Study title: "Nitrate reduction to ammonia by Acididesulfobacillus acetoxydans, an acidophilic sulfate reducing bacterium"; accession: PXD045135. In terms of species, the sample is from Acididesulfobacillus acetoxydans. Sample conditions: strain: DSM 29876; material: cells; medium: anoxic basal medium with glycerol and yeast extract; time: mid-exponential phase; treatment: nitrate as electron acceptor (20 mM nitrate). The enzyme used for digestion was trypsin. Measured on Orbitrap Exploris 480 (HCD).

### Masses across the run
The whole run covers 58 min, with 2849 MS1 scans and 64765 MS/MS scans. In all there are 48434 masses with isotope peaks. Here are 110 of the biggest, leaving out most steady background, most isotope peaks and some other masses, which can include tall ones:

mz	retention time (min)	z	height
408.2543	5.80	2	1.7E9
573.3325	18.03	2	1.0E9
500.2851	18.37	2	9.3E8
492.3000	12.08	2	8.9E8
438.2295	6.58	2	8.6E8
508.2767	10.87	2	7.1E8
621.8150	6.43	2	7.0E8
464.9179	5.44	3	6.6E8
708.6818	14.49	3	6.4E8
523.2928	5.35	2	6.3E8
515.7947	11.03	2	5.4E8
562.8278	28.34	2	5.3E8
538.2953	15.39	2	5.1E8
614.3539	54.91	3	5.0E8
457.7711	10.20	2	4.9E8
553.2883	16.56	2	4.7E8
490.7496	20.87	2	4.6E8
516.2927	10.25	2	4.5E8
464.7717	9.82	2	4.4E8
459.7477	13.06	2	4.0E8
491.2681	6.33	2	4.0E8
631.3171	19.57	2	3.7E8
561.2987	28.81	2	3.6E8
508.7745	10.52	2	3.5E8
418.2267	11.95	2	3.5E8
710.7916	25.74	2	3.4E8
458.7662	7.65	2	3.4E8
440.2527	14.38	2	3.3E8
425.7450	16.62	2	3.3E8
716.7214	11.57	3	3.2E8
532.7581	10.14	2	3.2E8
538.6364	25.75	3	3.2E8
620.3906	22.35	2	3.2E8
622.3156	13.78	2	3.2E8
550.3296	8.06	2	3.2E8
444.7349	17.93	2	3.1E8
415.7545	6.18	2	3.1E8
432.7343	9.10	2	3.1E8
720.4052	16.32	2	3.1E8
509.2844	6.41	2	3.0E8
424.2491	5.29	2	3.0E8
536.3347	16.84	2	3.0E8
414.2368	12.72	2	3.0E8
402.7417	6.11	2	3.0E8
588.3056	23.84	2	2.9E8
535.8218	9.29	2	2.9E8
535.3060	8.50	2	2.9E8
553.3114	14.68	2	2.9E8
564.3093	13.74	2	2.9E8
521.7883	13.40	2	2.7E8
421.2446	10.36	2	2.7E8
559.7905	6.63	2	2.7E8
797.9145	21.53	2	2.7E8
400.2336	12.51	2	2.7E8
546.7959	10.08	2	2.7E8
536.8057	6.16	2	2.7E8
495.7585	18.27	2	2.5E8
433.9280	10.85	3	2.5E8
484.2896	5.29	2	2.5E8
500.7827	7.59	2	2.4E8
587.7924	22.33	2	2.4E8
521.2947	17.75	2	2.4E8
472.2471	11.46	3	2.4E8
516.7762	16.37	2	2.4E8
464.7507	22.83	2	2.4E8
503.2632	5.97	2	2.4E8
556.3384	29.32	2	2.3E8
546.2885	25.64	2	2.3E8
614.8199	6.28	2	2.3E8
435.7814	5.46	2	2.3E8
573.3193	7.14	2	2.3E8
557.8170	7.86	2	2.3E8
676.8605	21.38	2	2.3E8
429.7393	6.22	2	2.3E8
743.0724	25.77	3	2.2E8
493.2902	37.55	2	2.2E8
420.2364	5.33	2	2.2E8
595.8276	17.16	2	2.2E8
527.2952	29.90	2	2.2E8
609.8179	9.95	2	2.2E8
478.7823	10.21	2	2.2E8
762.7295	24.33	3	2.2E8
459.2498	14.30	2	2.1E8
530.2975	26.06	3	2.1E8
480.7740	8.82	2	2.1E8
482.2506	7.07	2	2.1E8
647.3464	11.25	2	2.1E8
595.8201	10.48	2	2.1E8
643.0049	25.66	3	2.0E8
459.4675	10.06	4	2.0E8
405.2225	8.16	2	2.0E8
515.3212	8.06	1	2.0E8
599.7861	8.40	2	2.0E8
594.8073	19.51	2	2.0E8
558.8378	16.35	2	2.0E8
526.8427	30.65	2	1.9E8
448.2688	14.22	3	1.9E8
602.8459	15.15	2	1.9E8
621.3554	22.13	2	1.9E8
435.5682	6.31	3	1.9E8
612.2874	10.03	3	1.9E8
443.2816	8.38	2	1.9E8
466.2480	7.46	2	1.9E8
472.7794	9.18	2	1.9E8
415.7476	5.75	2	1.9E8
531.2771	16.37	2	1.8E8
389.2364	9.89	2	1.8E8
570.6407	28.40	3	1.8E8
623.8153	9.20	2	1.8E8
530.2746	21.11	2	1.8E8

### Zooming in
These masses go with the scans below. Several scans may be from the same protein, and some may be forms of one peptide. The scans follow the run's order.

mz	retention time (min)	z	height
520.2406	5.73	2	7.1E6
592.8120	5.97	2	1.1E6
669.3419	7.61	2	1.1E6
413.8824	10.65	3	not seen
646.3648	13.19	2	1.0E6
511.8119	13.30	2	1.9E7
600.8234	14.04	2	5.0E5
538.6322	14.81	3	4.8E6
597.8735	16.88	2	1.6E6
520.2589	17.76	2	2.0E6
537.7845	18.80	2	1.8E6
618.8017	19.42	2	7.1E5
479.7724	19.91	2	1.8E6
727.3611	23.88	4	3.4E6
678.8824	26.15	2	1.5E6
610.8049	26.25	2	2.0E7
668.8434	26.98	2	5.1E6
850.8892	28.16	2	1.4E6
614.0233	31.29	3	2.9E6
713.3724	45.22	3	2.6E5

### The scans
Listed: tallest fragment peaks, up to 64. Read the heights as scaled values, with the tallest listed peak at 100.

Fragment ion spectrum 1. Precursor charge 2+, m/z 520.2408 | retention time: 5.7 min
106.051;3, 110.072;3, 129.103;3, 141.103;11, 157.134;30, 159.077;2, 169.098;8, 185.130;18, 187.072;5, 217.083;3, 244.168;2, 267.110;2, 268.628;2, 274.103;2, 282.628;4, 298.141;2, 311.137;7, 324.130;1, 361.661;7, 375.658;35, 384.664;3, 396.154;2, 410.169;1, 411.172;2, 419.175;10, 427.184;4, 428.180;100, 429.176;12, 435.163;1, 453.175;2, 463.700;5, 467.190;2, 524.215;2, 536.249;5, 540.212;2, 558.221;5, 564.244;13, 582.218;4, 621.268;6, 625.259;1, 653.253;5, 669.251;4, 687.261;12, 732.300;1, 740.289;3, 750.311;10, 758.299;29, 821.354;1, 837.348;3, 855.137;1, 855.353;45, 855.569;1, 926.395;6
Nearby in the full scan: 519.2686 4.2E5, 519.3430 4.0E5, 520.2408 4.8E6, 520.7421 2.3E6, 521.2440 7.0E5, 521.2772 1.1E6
Identified fragments:
106.051: y1 +S
429.176: y4 +HGE
558.221: y5 +E
687.261: y6 +E
758.299: y7 +A
855.353: y8 +P
428.180: y8 2+
926.395: y9 +A
463.700: y9 2+
185.130: b2 +IA
217.083: y2-H2O
274.103: y3-H2O
540.212: y5-H2O
669.251: y6-H2O
740.289: y7-H2O
837.348: y8-H2O
419.175: y8-H2O 2+
157.134: a2
141.103: internal-AP-CO
159.077: internal-GE-CO
169.098: internal-AP
187.072: internal-GE
267.110: internal-EH
298.141: internal-PAE
324.130: internal-EHG
396.154: internal-EEH
427.184: internal-PAEE
453.175: internal-EEHG
467.190: internal-AEEH
564.244: internal-PAEEH
621.268: internal-PAEEHG
110.072: imm(H)
ID: IAPAEEHGES
Chance of being right: 99%

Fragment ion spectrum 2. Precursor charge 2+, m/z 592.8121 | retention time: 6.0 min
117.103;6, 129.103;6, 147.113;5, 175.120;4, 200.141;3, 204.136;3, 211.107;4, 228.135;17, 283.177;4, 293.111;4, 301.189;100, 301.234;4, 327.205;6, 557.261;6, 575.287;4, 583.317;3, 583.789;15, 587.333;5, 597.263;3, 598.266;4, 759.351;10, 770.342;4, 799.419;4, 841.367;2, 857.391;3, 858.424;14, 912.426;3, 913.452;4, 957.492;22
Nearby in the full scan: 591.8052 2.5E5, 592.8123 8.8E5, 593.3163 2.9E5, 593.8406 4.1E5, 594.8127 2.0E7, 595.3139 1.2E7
Identified fragments:
175.120: y1 +R
759.351: y7
858.424: y8 +V
957.492: y9 +V
228.135: b2 +VQ
327.205: b3 +V
211.107: b2-NH3
200.141: a2
ID: VQVVNNNNGAR
Chance of being right: 90%

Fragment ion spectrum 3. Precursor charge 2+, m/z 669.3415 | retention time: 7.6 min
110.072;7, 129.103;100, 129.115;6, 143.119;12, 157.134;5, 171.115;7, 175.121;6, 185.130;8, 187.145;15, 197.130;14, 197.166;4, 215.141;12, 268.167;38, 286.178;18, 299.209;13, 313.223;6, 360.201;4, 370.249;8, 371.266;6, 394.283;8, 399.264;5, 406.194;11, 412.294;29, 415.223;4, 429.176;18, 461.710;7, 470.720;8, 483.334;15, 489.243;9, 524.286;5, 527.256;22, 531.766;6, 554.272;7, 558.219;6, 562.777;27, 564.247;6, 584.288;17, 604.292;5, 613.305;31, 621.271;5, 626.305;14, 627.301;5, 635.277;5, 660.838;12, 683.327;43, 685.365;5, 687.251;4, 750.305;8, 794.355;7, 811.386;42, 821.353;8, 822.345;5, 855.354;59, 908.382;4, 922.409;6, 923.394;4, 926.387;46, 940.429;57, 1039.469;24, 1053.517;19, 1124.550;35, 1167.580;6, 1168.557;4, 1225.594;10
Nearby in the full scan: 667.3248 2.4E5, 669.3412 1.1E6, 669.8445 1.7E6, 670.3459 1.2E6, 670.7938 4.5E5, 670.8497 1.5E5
Relative to scan 1, the neutral mass is about 298.20 Da heavier. The peaks in common include scan 1's y4, y5, y6, y8 and y9. Moved by the same mass: scan 1's b2 to 483.334 (b5 here).
Identified fragments:
429.176: y4
558.219: y5 +E
687.251: y6 +E
855.354: y8 +PA
926.387: y9 +A
1039.469: y10 +I
1167.580: y11 +K
584.288: y11 2+
171.115: b2 +AV
299.209: b3 +K
412.294: b4 +I
483.334: b5 +A
908.382: y9-H2O
394.283: b4-H2O
143.119: a2
660.838: precursor-NH3 2+
313.223: internal-KIA
564.247: internal-PAEEH
621.271: internal-PAEEHG
110.072: imm(H)
ID: AVKIAPAEEHGES
Chance of being right: 99%

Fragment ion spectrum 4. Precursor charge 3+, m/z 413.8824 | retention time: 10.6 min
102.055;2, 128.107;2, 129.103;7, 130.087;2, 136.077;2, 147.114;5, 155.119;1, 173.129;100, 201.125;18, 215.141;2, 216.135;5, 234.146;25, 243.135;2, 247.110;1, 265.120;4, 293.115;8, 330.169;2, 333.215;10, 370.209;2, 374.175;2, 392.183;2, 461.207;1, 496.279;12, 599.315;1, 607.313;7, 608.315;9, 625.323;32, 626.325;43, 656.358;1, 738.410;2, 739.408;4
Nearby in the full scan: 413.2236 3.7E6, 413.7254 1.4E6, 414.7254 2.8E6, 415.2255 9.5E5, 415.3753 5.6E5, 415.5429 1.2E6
Identified fragments:
147.114: y1 +K
201.125: b2 +TV
129.103: y1-H2O
130.087: y1-NH3
173.129: a2
247.110: internal-YT-H2O
265.120: internal-YT
136.077: imm(Y)
ID: TVSLDNYTGAAK
Chance of being right: 60%
Alternatives: something unlisted 40%

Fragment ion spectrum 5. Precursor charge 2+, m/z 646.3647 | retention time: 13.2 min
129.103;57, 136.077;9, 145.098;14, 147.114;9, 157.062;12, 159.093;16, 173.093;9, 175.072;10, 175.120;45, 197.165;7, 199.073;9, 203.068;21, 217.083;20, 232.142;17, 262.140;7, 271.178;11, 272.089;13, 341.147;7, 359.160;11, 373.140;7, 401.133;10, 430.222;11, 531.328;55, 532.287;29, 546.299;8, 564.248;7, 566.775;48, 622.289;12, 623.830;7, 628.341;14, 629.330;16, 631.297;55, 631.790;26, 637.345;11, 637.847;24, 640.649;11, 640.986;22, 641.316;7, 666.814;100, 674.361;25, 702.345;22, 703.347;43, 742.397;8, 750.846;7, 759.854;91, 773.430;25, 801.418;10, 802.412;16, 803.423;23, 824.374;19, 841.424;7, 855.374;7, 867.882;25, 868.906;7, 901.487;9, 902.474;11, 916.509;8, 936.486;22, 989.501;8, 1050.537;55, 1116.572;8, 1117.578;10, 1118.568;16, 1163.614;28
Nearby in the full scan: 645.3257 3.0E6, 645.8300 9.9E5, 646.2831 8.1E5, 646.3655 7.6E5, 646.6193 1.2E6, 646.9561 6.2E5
Identified fragments:
175.120: y1 +R
232.142: y2 +G
546.299: y5 +NSL
674.361: y6 +Q
773.430: y7 +V
936.486: y8 +Y
1050.537: y9 +N
1163.614: y10 +L
637.847: precursor-NH3 2+
136.077: imm(Y)
ID: KLNYVQNSLGR
Chance of being right: 99%

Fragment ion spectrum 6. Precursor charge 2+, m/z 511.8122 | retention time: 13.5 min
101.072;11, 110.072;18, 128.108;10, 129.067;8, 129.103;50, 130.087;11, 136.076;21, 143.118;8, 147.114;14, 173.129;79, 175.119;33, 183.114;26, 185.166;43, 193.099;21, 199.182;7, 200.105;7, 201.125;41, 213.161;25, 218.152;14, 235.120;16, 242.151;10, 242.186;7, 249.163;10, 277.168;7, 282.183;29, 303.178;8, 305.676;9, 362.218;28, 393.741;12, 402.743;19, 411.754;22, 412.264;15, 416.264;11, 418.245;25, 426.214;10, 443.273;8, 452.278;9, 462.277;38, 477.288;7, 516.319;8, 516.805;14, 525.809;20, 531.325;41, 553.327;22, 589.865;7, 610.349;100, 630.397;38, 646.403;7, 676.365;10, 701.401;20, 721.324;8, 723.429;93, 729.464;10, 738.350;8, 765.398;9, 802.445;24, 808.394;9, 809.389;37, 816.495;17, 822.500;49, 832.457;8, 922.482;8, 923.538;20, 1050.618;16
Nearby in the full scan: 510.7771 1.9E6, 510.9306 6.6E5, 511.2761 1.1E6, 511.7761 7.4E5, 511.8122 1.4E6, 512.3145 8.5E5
Identified fragments:
175.119: y1 +R
303.178: y2 +Q
416.264: y3 +L
553.327: y4 +H
277.168: y4 2+
610.349: y5 +G
305.676: y5 2+
723.429: y6 +L
362.218: y6 2+
822.500: y7 +V
411.754: y7 2+
923.538: y8 +T
462.277: y8 2+
201.125: b2 +VT
183.114: b2-H2O
282.183: b3-H2O
173.129: a2
185.166: internal-VL-CO
213.161: internal-VL
101.072: imm(Q)
110.072: imm(H)
ID: VTVLGHLQR
Chance of being right: 99%
Looks chimeric with: AGIIKPHSVVITAAR/3 at m/z 511.65, with b2 129.067, b3 242.151, y4 418.245, y5 531.325, y6 630.397, y7 729.464, y8 816.495

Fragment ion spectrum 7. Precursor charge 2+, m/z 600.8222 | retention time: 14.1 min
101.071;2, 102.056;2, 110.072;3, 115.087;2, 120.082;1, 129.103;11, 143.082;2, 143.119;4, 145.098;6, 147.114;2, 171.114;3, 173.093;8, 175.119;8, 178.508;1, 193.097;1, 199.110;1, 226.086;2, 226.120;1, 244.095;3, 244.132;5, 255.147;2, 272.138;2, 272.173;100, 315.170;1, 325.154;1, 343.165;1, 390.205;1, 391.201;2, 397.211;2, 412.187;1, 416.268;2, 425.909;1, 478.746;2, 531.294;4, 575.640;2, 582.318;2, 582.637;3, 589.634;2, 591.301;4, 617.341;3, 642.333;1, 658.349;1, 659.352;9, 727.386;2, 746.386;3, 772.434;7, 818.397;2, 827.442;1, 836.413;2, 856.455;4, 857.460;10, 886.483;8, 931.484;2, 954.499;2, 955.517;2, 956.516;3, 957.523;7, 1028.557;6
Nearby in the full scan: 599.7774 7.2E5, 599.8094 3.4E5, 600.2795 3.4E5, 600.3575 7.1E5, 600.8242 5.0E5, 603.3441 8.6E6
Identified fragments:
175.119: y1 +R
416.268: y3 +QI
531.294: y4 +D
659.352: y5 +Q
772.434: y6 +L
886.483: y7 +N
957.523: y8 +A
1028.557: y9 +A
173.093: b2 +TA
244.132: b3 +A
315.170: b4 +A
642.333: y5-NH3
226.120: b3-H2O
412.187: b5-NH3
145.098: a2
101.071: imm(Q)
ID: TAAANLQDQIR
Chance of being right: 99%

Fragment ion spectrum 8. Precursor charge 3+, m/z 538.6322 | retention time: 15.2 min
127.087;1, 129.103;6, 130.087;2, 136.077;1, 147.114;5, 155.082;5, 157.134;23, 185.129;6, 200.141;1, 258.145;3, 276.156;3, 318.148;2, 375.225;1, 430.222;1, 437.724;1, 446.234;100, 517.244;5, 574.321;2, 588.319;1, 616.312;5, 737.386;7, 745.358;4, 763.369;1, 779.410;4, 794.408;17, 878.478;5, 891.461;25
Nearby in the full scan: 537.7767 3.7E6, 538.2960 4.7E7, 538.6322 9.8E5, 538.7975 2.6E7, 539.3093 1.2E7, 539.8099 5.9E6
Identified fragments: none
ID: not identified
Several fragments fit a peptide of similar m/z: AIPGYQAVEK/2 at m/z 538.29, with y1 147.114, b2 185.129, y2 276.156, y3 375.225, y5 574.321, y6 737.386, y7 794.408, y8 891.461

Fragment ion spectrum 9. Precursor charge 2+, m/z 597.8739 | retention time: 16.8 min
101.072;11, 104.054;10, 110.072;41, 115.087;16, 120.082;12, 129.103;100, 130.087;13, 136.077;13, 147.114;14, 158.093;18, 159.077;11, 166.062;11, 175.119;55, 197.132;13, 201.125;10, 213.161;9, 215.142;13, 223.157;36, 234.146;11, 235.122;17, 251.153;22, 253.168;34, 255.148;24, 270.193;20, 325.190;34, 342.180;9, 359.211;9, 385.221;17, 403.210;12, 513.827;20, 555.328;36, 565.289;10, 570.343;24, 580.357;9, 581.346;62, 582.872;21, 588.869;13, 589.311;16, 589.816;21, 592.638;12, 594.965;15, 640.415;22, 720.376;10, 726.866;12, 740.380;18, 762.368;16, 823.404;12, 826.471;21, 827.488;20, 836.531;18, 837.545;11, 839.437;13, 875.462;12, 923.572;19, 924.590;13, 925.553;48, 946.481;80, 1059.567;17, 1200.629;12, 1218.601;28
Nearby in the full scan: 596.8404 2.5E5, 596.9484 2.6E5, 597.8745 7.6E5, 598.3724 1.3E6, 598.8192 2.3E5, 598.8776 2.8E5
Identified fragments:
175.119: y1 +R
359.211: y3 +SP
555.328: y5 +PV
826.471: y8 +TGI
925.553: y9 +V
270.193: b2 +IR
640.415: b6
836.531: b8 +PV
923.572: b9 +S
158.093: y1-NH3
255.148: y2-NH3
342.180: y3-NH3
253.168: b2-NH3
588.869: precursor-H2O 2+
ID: IRVTGIPVSPR
Chance of being right: 99%

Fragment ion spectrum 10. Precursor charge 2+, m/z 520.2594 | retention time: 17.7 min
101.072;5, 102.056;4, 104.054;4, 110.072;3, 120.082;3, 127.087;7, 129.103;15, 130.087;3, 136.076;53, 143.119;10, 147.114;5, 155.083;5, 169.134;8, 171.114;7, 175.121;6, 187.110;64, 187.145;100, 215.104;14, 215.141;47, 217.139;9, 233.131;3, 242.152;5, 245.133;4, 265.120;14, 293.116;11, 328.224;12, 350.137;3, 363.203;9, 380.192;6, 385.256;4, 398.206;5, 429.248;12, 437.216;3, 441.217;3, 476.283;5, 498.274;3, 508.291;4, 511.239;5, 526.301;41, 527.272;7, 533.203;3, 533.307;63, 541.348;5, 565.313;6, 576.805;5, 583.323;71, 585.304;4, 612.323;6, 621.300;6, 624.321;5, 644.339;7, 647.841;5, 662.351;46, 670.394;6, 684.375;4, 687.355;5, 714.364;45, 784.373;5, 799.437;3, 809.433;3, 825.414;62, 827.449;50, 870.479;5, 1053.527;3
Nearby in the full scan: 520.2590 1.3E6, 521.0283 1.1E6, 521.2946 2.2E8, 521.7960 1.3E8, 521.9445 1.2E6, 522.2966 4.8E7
Identified fragments:
175.121: y1 +R
363.203: y3 +TS
476.283: y4 +L
533.307: y5 +G
662.351: y6 +E
825.414: y7 +Y
215.104: b2 +DV
644.339: y6-H2O
187.110: a2
350.137: internal-YEG
102.056: imm(E)
136.076: imm(Y)
ID: DVYEGLTSR
Chance of being right: 99%

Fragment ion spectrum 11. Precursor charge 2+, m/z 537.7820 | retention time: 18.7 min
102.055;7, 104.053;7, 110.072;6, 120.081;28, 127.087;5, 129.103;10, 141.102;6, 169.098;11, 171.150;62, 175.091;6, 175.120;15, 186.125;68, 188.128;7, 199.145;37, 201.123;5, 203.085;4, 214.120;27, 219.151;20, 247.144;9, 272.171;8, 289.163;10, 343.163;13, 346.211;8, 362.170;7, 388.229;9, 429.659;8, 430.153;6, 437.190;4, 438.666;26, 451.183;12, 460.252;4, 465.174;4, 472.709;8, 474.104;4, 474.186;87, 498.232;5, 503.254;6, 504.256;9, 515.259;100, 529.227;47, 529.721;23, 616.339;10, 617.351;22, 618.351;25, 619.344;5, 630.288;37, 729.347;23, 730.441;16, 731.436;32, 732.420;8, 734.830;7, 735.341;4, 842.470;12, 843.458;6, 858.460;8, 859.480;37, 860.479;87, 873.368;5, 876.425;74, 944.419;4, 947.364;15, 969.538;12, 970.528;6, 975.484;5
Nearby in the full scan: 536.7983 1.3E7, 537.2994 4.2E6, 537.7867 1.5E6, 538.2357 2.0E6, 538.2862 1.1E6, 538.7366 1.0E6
Identified fragments:
175.120: y1 +R
289.163: y2 +N
515.259: y4 +PE
630.288: y5 +D
729.347: y6 +V
876.425: y7 +F
975.484: y8 +V
199.145: b2 +VV
346.211: b3 +F
498.232: y4-NH3
171.150: a2
362.170: internal-FVD
102.055: imm(E)
120.081: imm(F)
ID: VVFVDPENR
Chance of being right: 90%

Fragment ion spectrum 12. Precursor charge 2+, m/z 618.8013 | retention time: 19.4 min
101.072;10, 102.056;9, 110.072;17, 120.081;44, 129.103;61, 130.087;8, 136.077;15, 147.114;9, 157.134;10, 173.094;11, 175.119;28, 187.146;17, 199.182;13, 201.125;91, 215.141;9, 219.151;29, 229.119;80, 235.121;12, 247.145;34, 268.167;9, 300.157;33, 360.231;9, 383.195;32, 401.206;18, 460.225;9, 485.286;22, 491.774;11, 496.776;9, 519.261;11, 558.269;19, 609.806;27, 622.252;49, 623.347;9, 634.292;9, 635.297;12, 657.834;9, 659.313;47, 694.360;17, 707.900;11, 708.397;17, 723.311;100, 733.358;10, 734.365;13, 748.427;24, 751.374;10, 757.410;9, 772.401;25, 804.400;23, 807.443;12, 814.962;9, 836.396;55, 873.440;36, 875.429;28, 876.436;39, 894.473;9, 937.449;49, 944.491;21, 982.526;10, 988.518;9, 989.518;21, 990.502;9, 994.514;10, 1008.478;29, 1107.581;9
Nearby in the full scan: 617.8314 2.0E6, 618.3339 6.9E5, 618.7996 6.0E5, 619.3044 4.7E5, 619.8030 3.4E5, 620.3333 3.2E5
Identified fragments:
175.119: y1 +R
723.311: y6
836.396: y7 +L
937.449: y8 +T
1008.478: y9 +A
229.119: b2 +DL
300.157: b3 +A
401.206: b4 +T
558.269: y5-CH4SO
659.313: y6-CH4SO
772.401: y7-CH4SO
873.440: y8-CH4SO
460.225: y8-H2O 2+
383.195: b4-H2O
201.125: a2
102.056: imm(E)
ID: DLATLTGM[Oxidation]ENR
Chance of being right: 99%

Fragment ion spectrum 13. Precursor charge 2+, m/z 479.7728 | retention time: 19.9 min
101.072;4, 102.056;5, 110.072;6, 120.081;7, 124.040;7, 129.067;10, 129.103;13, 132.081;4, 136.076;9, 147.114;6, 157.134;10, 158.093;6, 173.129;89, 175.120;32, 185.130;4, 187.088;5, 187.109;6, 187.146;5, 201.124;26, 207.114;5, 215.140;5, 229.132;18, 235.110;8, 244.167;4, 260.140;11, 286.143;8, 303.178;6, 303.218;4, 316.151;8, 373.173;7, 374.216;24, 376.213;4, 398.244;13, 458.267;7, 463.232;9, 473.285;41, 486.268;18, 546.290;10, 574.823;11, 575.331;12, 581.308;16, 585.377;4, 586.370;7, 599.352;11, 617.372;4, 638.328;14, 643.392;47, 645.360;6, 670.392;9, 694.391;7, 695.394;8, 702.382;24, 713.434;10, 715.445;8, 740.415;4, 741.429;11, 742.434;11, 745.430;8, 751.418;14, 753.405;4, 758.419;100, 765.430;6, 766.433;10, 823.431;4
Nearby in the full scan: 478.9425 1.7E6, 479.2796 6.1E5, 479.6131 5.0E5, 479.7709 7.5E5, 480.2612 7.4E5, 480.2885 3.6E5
Identified fragments:
175.120: y1 +R
303.178: y3 +GA
374.216: y4 +A
473.285: y5 +V
586.370: y6 +L
643.392: y7 +G
758.419: y8 +D
201.124: b2 +SL
316.151: b3 +D
373.173: b4 +G
158.093: y1-NH3
229.132: y2-NH3
740.415: y8-H2O
173.129: a2
101.072: internal-AG-CO
129.067: internal-AG
286.143: internal-LDG
ID: SLDGLVAGAR
Chance of being right: 99%
Looks chimeric with: RSLELAAIYDRK/3 at m/z 478.94, with y1 147.114, y2 303.218, b4 486.268, y4 581.308, b5 599.352, b6 670.392, y5 694.391, b7 741.429, y6 765.430

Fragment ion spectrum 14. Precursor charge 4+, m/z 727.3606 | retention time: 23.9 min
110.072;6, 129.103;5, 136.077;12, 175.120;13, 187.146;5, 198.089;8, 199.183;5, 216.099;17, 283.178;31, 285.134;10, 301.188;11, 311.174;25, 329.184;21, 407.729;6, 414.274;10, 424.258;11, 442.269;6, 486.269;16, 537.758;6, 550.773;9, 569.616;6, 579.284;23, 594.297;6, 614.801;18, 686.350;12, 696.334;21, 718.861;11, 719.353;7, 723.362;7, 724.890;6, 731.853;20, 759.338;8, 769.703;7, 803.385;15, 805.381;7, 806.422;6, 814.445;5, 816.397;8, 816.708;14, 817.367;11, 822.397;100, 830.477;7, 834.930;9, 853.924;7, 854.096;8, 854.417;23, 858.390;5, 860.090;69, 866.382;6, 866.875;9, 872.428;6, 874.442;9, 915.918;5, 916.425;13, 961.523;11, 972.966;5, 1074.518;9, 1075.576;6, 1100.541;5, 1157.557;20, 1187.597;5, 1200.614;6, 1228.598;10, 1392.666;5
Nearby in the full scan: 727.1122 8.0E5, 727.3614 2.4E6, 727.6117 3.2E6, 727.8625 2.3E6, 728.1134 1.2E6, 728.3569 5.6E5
Identified fragments:
175.120: y1 +R
486.269: y4 +PVD
686.350: y6 +AE
814.445: y7 +K
407.729: y7 2+
1100.541: y11
550.773: y11 2+
1157.557: y12 +G
579.284: y12 2+
1228.598: y13 +A
614.801: y13 2+
696.334: y14 2+ +Y
731.853: y15 2+ +A
805.381: y16 2+ +F
853.924: y17 2+ +P
569.616: y17 3+
769.703: y22 3+
803.385: y23 3+ +T
822.397: y24 3+ +G
860.090: y25 3+ +L
216.099: b3 +GGT
329.184: b4 +I
442.269: b5 +L
1200.614: b12
198.089: b3-H2O
311.174: b4-H2O
424.258: b5-H2O
301.188: a4
414.274: a5
136.077: imm(Y)
ID: GGTILGTTNRDNPFAYAGGGGDKAEPVDR
Chance of being right: 99%

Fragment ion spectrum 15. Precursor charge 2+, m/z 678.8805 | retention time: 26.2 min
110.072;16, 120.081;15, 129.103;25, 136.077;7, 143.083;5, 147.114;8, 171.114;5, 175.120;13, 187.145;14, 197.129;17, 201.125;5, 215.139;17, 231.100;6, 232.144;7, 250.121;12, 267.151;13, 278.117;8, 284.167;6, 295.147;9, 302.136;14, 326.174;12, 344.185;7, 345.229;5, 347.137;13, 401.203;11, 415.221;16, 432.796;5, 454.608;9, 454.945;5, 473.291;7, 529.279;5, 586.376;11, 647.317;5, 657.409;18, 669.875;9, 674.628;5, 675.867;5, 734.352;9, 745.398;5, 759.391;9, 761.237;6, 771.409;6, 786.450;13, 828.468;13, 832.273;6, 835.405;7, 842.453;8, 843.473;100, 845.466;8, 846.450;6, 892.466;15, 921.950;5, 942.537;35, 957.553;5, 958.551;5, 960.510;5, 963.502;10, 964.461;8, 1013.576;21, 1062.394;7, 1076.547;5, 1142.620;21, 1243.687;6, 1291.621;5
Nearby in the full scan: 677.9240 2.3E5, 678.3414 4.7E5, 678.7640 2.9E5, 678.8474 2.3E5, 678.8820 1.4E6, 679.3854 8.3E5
Identified fragments:
175.120: y1 +R
232.144: y2 +G
345.229: y3 +L
473.291: y4 +Q
586.376: y5 +L
657.409: y6 +A
786.450: y7 +E
843.473: y8 +G
942.537: y9 +V
1013.576: y10 +A
1142.620: y11 +E
1243.687: y12 +T
215.139: b2 +IT
344.185: b3 +E
415.221: b4 +A
197.129: b2-H2O
326.174: b3-H2O
187.145: a2
669.875: precursor-H2O 2+
171.114: internal-AV
231.100: internal-TE
302.136: internal-TEA
401.203: internal-TEAV
ID: ITEAVGEALQLGR
Chance of being right: 99%

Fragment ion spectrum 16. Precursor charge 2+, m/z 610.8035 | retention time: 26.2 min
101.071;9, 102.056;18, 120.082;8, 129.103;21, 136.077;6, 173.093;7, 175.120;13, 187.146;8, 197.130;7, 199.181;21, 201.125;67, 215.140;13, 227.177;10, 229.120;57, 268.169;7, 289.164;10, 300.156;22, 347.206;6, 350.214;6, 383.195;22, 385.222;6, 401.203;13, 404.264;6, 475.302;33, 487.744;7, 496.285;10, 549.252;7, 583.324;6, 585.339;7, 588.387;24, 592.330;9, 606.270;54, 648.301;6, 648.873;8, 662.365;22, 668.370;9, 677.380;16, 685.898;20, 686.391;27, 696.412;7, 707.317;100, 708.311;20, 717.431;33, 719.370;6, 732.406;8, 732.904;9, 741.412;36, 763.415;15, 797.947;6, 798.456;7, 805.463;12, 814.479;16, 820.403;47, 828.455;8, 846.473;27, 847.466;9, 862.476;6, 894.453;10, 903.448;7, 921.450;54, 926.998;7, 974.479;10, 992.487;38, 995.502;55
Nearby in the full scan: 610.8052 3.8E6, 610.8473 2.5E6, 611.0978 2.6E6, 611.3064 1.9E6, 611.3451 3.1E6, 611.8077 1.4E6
Against scan 12, the neutral mass is about 16.00 Da lighter. The peaks in common include scan 12's b2, b3, b4 and y1. Shifted by that mass: that scan's y6 to 707.317, y7 to 820.403, y8 to 921.450, y9 to 992.487.
Identified fragments:
175.120: y1 +R
289.164: y2 +N
549.252: y4 +ME
606.270: y5 +G
707.317: y6 +T
820.403: y7 +L
921.450: y8 +T
992.487: y9 +A
229.120: b2 +DL
300.156: b3 +A
401.203: b4 +T
903.448: y8-H2O
974.479: y9-H2O
487.744: y9-H2O 2+
383.195: b4-H2O
201.125: a2
173.093: internal-AT
187.146: internal-TL-CO
197.130: internal-TL-H2O
215.140: internal-TL
102.056: imm(E)
ID: DLATLTGMENR
Chance of being right: 99%

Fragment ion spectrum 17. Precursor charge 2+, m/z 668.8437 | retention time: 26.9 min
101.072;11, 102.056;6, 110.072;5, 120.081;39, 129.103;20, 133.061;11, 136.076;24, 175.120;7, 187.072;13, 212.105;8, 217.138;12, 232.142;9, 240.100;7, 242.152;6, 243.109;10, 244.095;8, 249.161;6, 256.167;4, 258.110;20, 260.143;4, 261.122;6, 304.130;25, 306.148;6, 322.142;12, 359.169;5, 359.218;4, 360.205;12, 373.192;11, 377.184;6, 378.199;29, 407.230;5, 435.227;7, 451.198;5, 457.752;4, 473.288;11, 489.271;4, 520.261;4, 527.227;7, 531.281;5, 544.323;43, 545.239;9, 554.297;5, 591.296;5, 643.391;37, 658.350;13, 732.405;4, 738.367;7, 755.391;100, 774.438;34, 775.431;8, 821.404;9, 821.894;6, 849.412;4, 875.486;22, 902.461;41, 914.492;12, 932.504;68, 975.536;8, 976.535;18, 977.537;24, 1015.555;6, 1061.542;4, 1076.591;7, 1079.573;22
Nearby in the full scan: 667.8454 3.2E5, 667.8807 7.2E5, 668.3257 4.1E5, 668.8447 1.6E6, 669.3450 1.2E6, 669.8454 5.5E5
Identified fragments:
175.120: y1 +R
232.142: y2 +G
360.205: y3 +Q
473.288: y4 +L
544.323: y5 +A
643.391: y6 +V
774.438: y7 +M
875.486: y8 +T
932.504: y9 +G
1079.573: y10 +F
187.072: b2 +EG
258.110: b3 +A
914.492: y9-H2O
457.752: y9-H2O 2+
531.281: y10-H2O 2+
240.100: b3-H2O
545.239: b6-H2O
102.056: a1
242.152: internal-LQ
306.148: internal-FGT
377.184: internal-AFGT
101.072: imm(Q)
120.081: imm(F)
ID: EGAFGTMVALQGR
Chance of being right: 99%

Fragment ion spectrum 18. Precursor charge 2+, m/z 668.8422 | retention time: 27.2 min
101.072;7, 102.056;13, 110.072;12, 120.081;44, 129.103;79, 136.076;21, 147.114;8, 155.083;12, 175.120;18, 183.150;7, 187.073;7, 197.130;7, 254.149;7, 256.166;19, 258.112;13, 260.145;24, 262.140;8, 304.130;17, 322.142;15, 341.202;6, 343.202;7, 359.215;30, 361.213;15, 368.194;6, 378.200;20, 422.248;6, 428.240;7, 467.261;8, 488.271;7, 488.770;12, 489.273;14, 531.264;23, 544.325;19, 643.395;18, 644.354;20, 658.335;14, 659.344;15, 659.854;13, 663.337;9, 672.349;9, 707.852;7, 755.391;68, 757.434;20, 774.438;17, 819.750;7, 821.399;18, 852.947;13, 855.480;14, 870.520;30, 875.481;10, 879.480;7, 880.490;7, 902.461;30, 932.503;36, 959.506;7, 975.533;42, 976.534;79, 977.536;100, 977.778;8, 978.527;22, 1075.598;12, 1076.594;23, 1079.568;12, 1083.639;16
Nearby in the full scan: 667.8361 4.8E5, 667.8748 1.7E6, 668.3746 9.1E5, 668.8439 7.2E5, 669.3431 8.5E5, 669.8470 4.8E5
The same precursor as scan 17 and at about the same time. The peaks in common include scan 17's b3, y1, y5, y6, y7, y8, y9 and y10.
Identified fragments:
175.120: y1 +R
544.325: y5
643.395: y6 +V
774.438: y7 +M
875.481: y8 +T
932.503: y9 +G
1079.568: y10 +F
187.073: b2 +EG
258.112: b3 +A
102.056: a1
101.072: imm(Q)
120.081: imm(F)
ID: EGAFGTMVALQGR
Chance of being right: 99%

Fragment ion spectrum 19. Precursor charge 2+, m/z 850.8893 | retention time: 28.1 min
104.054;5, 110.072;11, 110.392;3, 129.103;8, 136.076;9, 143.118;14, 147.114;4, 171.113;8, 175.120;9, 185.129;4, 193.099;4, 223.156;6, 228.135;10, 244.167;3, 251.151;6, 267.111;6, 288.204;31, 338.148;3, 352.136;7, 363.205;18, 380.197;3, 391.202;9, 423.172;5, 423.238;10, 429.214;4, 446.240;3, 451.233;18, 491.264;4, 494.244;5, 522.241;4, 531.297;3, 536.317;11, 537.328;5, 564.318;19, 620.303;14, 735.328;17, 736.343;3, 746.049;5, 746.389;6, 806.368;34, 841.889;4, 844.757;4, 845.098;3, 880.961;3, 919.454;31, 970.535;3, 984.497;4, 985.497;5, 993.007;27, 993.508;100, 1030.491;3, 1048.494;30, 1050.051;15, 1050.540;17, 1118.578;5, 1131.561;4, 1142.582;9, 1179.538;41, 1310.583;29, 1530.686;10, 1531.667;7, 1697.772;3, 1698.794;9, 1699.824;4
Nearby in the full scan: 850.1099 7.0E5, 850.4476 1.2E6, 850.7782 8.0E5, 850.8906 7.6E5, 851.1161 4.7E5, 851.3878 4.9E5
Identified fragments:
175.120: y1 +R
363.205: y3 +TS
491.264: y4 +Q
620.303: y5 +E
735.328: y6 +D
806.368: y7 +A
919.454: y8 +L
1048.494: y9 +E
1179.538: y10 +M
1310.583: y11 +M
1530.686: y13 +GY
171.113: b2 +AV
228.135: b3 +G
391.202: b4 +Y
522.241: b5 +M
1030.491: y9-H2O
143.118: a2
494.244: a5
841.889: precursor-H2O 2+
185.129: internal-LA
352.136: internal-GYM
104.054: imm(M)
136.076: imm(Y)
ID: AVGYMMELADEQTSR
Chance of being right: 99%

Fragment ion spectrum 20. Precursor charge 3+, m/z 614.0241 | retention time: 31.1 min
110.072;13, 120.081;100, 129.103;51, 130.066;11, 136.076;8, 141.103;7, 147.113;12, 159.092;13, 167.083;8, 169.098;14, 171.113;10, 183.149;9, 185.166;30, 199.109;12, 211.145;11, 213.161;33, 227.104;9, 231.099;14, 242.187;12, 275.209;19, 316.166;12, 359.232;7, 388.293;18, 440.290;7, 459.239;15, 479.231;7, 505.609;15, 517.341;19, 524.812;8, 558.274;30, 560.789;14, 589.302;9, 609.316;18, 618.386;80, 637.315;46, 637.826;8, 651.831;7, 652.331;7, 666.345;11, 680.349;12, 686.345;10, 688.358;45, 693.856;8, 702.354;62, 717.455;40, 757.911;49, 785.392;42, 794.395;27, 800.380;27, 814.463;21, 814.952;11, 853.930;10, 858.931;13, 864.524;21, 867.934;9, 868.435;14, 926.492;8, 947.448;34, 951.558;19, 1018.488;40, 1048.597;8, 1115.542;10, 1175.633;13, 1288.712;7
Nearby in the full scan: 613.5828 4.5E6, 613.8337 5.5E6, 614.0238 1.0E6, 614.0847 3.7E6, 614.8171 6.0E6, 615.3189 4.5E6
Identified fragments:
147.113: y1 +K
1175.633: y10
1288.712: y11 +L
757.911: y13 2+ +PE
505.609: y13 3+
213.161: b2 +IV
129.103: y1-H2O
185.166: a2
ID: IVLPELSEEEIATLRK
Chance of being right: 90%
Looks chimeric with: TPKLDELEHGPWPSFVTEIKK/4 at m/z 613.58, with b2 199.109, y2 275.209, y3 388.293, b4 440.290, y4 517.341, y5 618.386, y6 717.455, y7 864.524, b8 926.492, y8 951.558

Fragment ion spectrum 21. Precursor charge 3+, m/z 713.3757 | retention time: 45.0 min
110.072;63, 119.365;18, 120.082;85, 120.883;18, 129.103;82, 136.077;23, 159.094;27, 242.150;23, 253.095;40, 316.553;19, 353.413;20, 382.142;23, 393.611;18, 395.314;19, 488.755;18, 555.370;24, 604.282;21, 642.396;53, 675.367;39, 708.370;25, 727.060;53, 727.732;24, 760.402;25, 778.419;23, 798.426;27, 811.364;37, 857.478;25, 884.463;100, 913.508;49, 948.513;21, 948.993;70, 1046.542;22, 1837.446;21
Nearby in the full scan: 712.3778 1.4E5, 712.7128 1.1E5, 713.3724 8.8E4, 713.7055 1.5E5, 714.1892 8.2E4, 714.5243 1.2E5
Identified fragments:
555.370: y5
642.396: y6 +S
675.367: y13 2+
798.426: y15 2+ +FV
884.463: y17 2+ +GD
948.993: y18 2+ +E
242.150: b3 +GAI
120.082: imm(F)
ID: GAIEGDFVPLGFGDVSGILPR plus a sodium ion in place of a proton (+21.982 Da), site not determined
Chance of being right: 40%
Alternatives: something unlisted 60%

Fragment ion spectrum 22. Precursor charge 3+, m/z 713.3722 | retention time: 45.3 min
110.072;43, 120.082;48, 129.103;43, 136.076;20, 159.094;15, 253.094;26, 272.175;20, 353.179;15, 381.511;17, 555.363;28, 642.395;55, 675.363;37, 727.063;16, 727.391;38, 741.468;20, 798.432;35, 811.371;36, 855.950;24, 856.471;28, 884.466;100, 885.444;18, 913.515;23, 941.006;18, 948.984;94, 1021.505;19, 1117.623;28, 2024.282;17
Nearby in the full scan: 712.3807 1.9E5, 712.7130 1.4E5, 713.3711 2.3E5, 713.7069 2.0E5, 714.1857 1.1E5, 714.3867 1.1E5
Identified fragments:
272.175: y2 +PR
555.363: y5 +GIL
642.395: y6 +S
741.468: y7 +V
913.515: y9 +GD
1117.623: y11 +GF
855.950: y16 2+
884.466: y17 2+ +G
948.984: y18 2+ +E
811.371: b8
1021.505: b10 +PL
353.179: b4-H2O
120.082: imm(F)
ID: GAIEGDFVPLGFGDVSGILPR and a sodium ion in place of a proton (+21.982 Da), position not fixed by the fragments
Chance of being right: 90%

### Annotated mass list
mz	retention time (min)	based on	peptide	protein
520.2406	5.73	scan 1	IAPAEEHGES	panD
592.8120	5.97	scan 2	VQVVNNNNGAR	panD
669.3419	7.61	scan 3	AVKIAPAEEHGES	panD
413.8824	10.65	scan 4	TVSLDNYTGAAK (uncertain)	LacI-type HTH domain protein (A0A8S0VWM2), if the peptide is right
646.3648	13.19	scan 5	KLNYVQNSLGR	LacI-type HTH domain protein (A0A8S0VWM2)
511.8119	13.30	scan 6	VTVLGHLQR	pfkA
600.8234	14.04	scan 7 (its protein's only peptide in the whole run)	TAAANLQDQIR	histidine kinase (A0A8S0WRL8) (rests on one peptide)
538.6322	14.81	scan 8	unlabelled	-
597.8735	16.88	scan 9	IRVTGIPVSPR	Lactose synthase/undecaprenyldiphospho-muramoylpentapeptide beta-N-acetylglucosaminyltransferase (A0A8S0W1K8)
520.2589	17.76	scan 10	DVYEGLTSR	Lactose synthase/undecaprenyldiphospho-muramoylpentapeptide beta-N-acetylglucosaminyltransferase (A0A8S0W1K8)
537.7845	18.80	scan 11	VVFVDPENR	panD
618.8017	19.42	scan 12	DLATLTGM[Oxidation]ENR	pfkA
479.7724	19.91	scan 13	SLDGLVAGAR	Lactose synthase/undecaprenyldiphospho-muramoylpentapeptide beta-N-acetylglucosaminyltransferase (A0A8S0W1K8)
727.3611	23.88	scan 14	GGTILGTTNRDNPFAYAGGGGDKAEPVDR	pfkA
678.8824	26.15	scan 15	ITEAVGEALQLGR	Alanine-tRNA ligase (A0A8S0XCJ8)
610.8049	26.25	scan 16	DLATLTGMENR	pfkA
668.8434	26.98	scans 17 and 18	EGAFGTMVALQGR	pfkA
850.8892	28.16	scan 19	AVGYMMELADEQTSR	Lactose synthase/undecaprenyldiphospho-muramoylpentapeptide beta-N-acetylglucosaminyltransferase (A0A8S0W1K8)
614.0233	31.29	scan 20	IVLPELSEEEIATLRK	Curved DNA-binding protein (A0A8S0WZ70)
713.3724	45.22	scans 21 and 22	GAIEGDFVPLGFGDVSGILPR + a sodium ion in place of a proton (+21.982 Da) (site open)	pfkA

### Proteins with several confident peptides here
- Scans 1, 2, 3 and 11: 4 peptides of Aspartate 1-decarboxylase (panD, A0A8S0WYG7). These scans cover residues 44-54 and 105-126 of its 126 residues.
- Scans 6, 12, 14, 16, 17, 18 and 22: 5 peptides of ATP-dependent 6-phosphofructokinase (pfkA, A0A8S0WH36). These scans cover residues 43-92, 267-286 and 311-323 of its 359 residues. Scan 21 may belong here too.
- Scans 9, 10, 13 and 19: 4 peptides of Lactose synthase/undecaprenyldiphospho-muramoylpentapeptide beta-N-acetylglucosaminyltransferase (DEACI_0080, A0A8S0W1K8). These scans cover residues 160-168, 175-185, 250-259 and 365-379 of its 383 residues.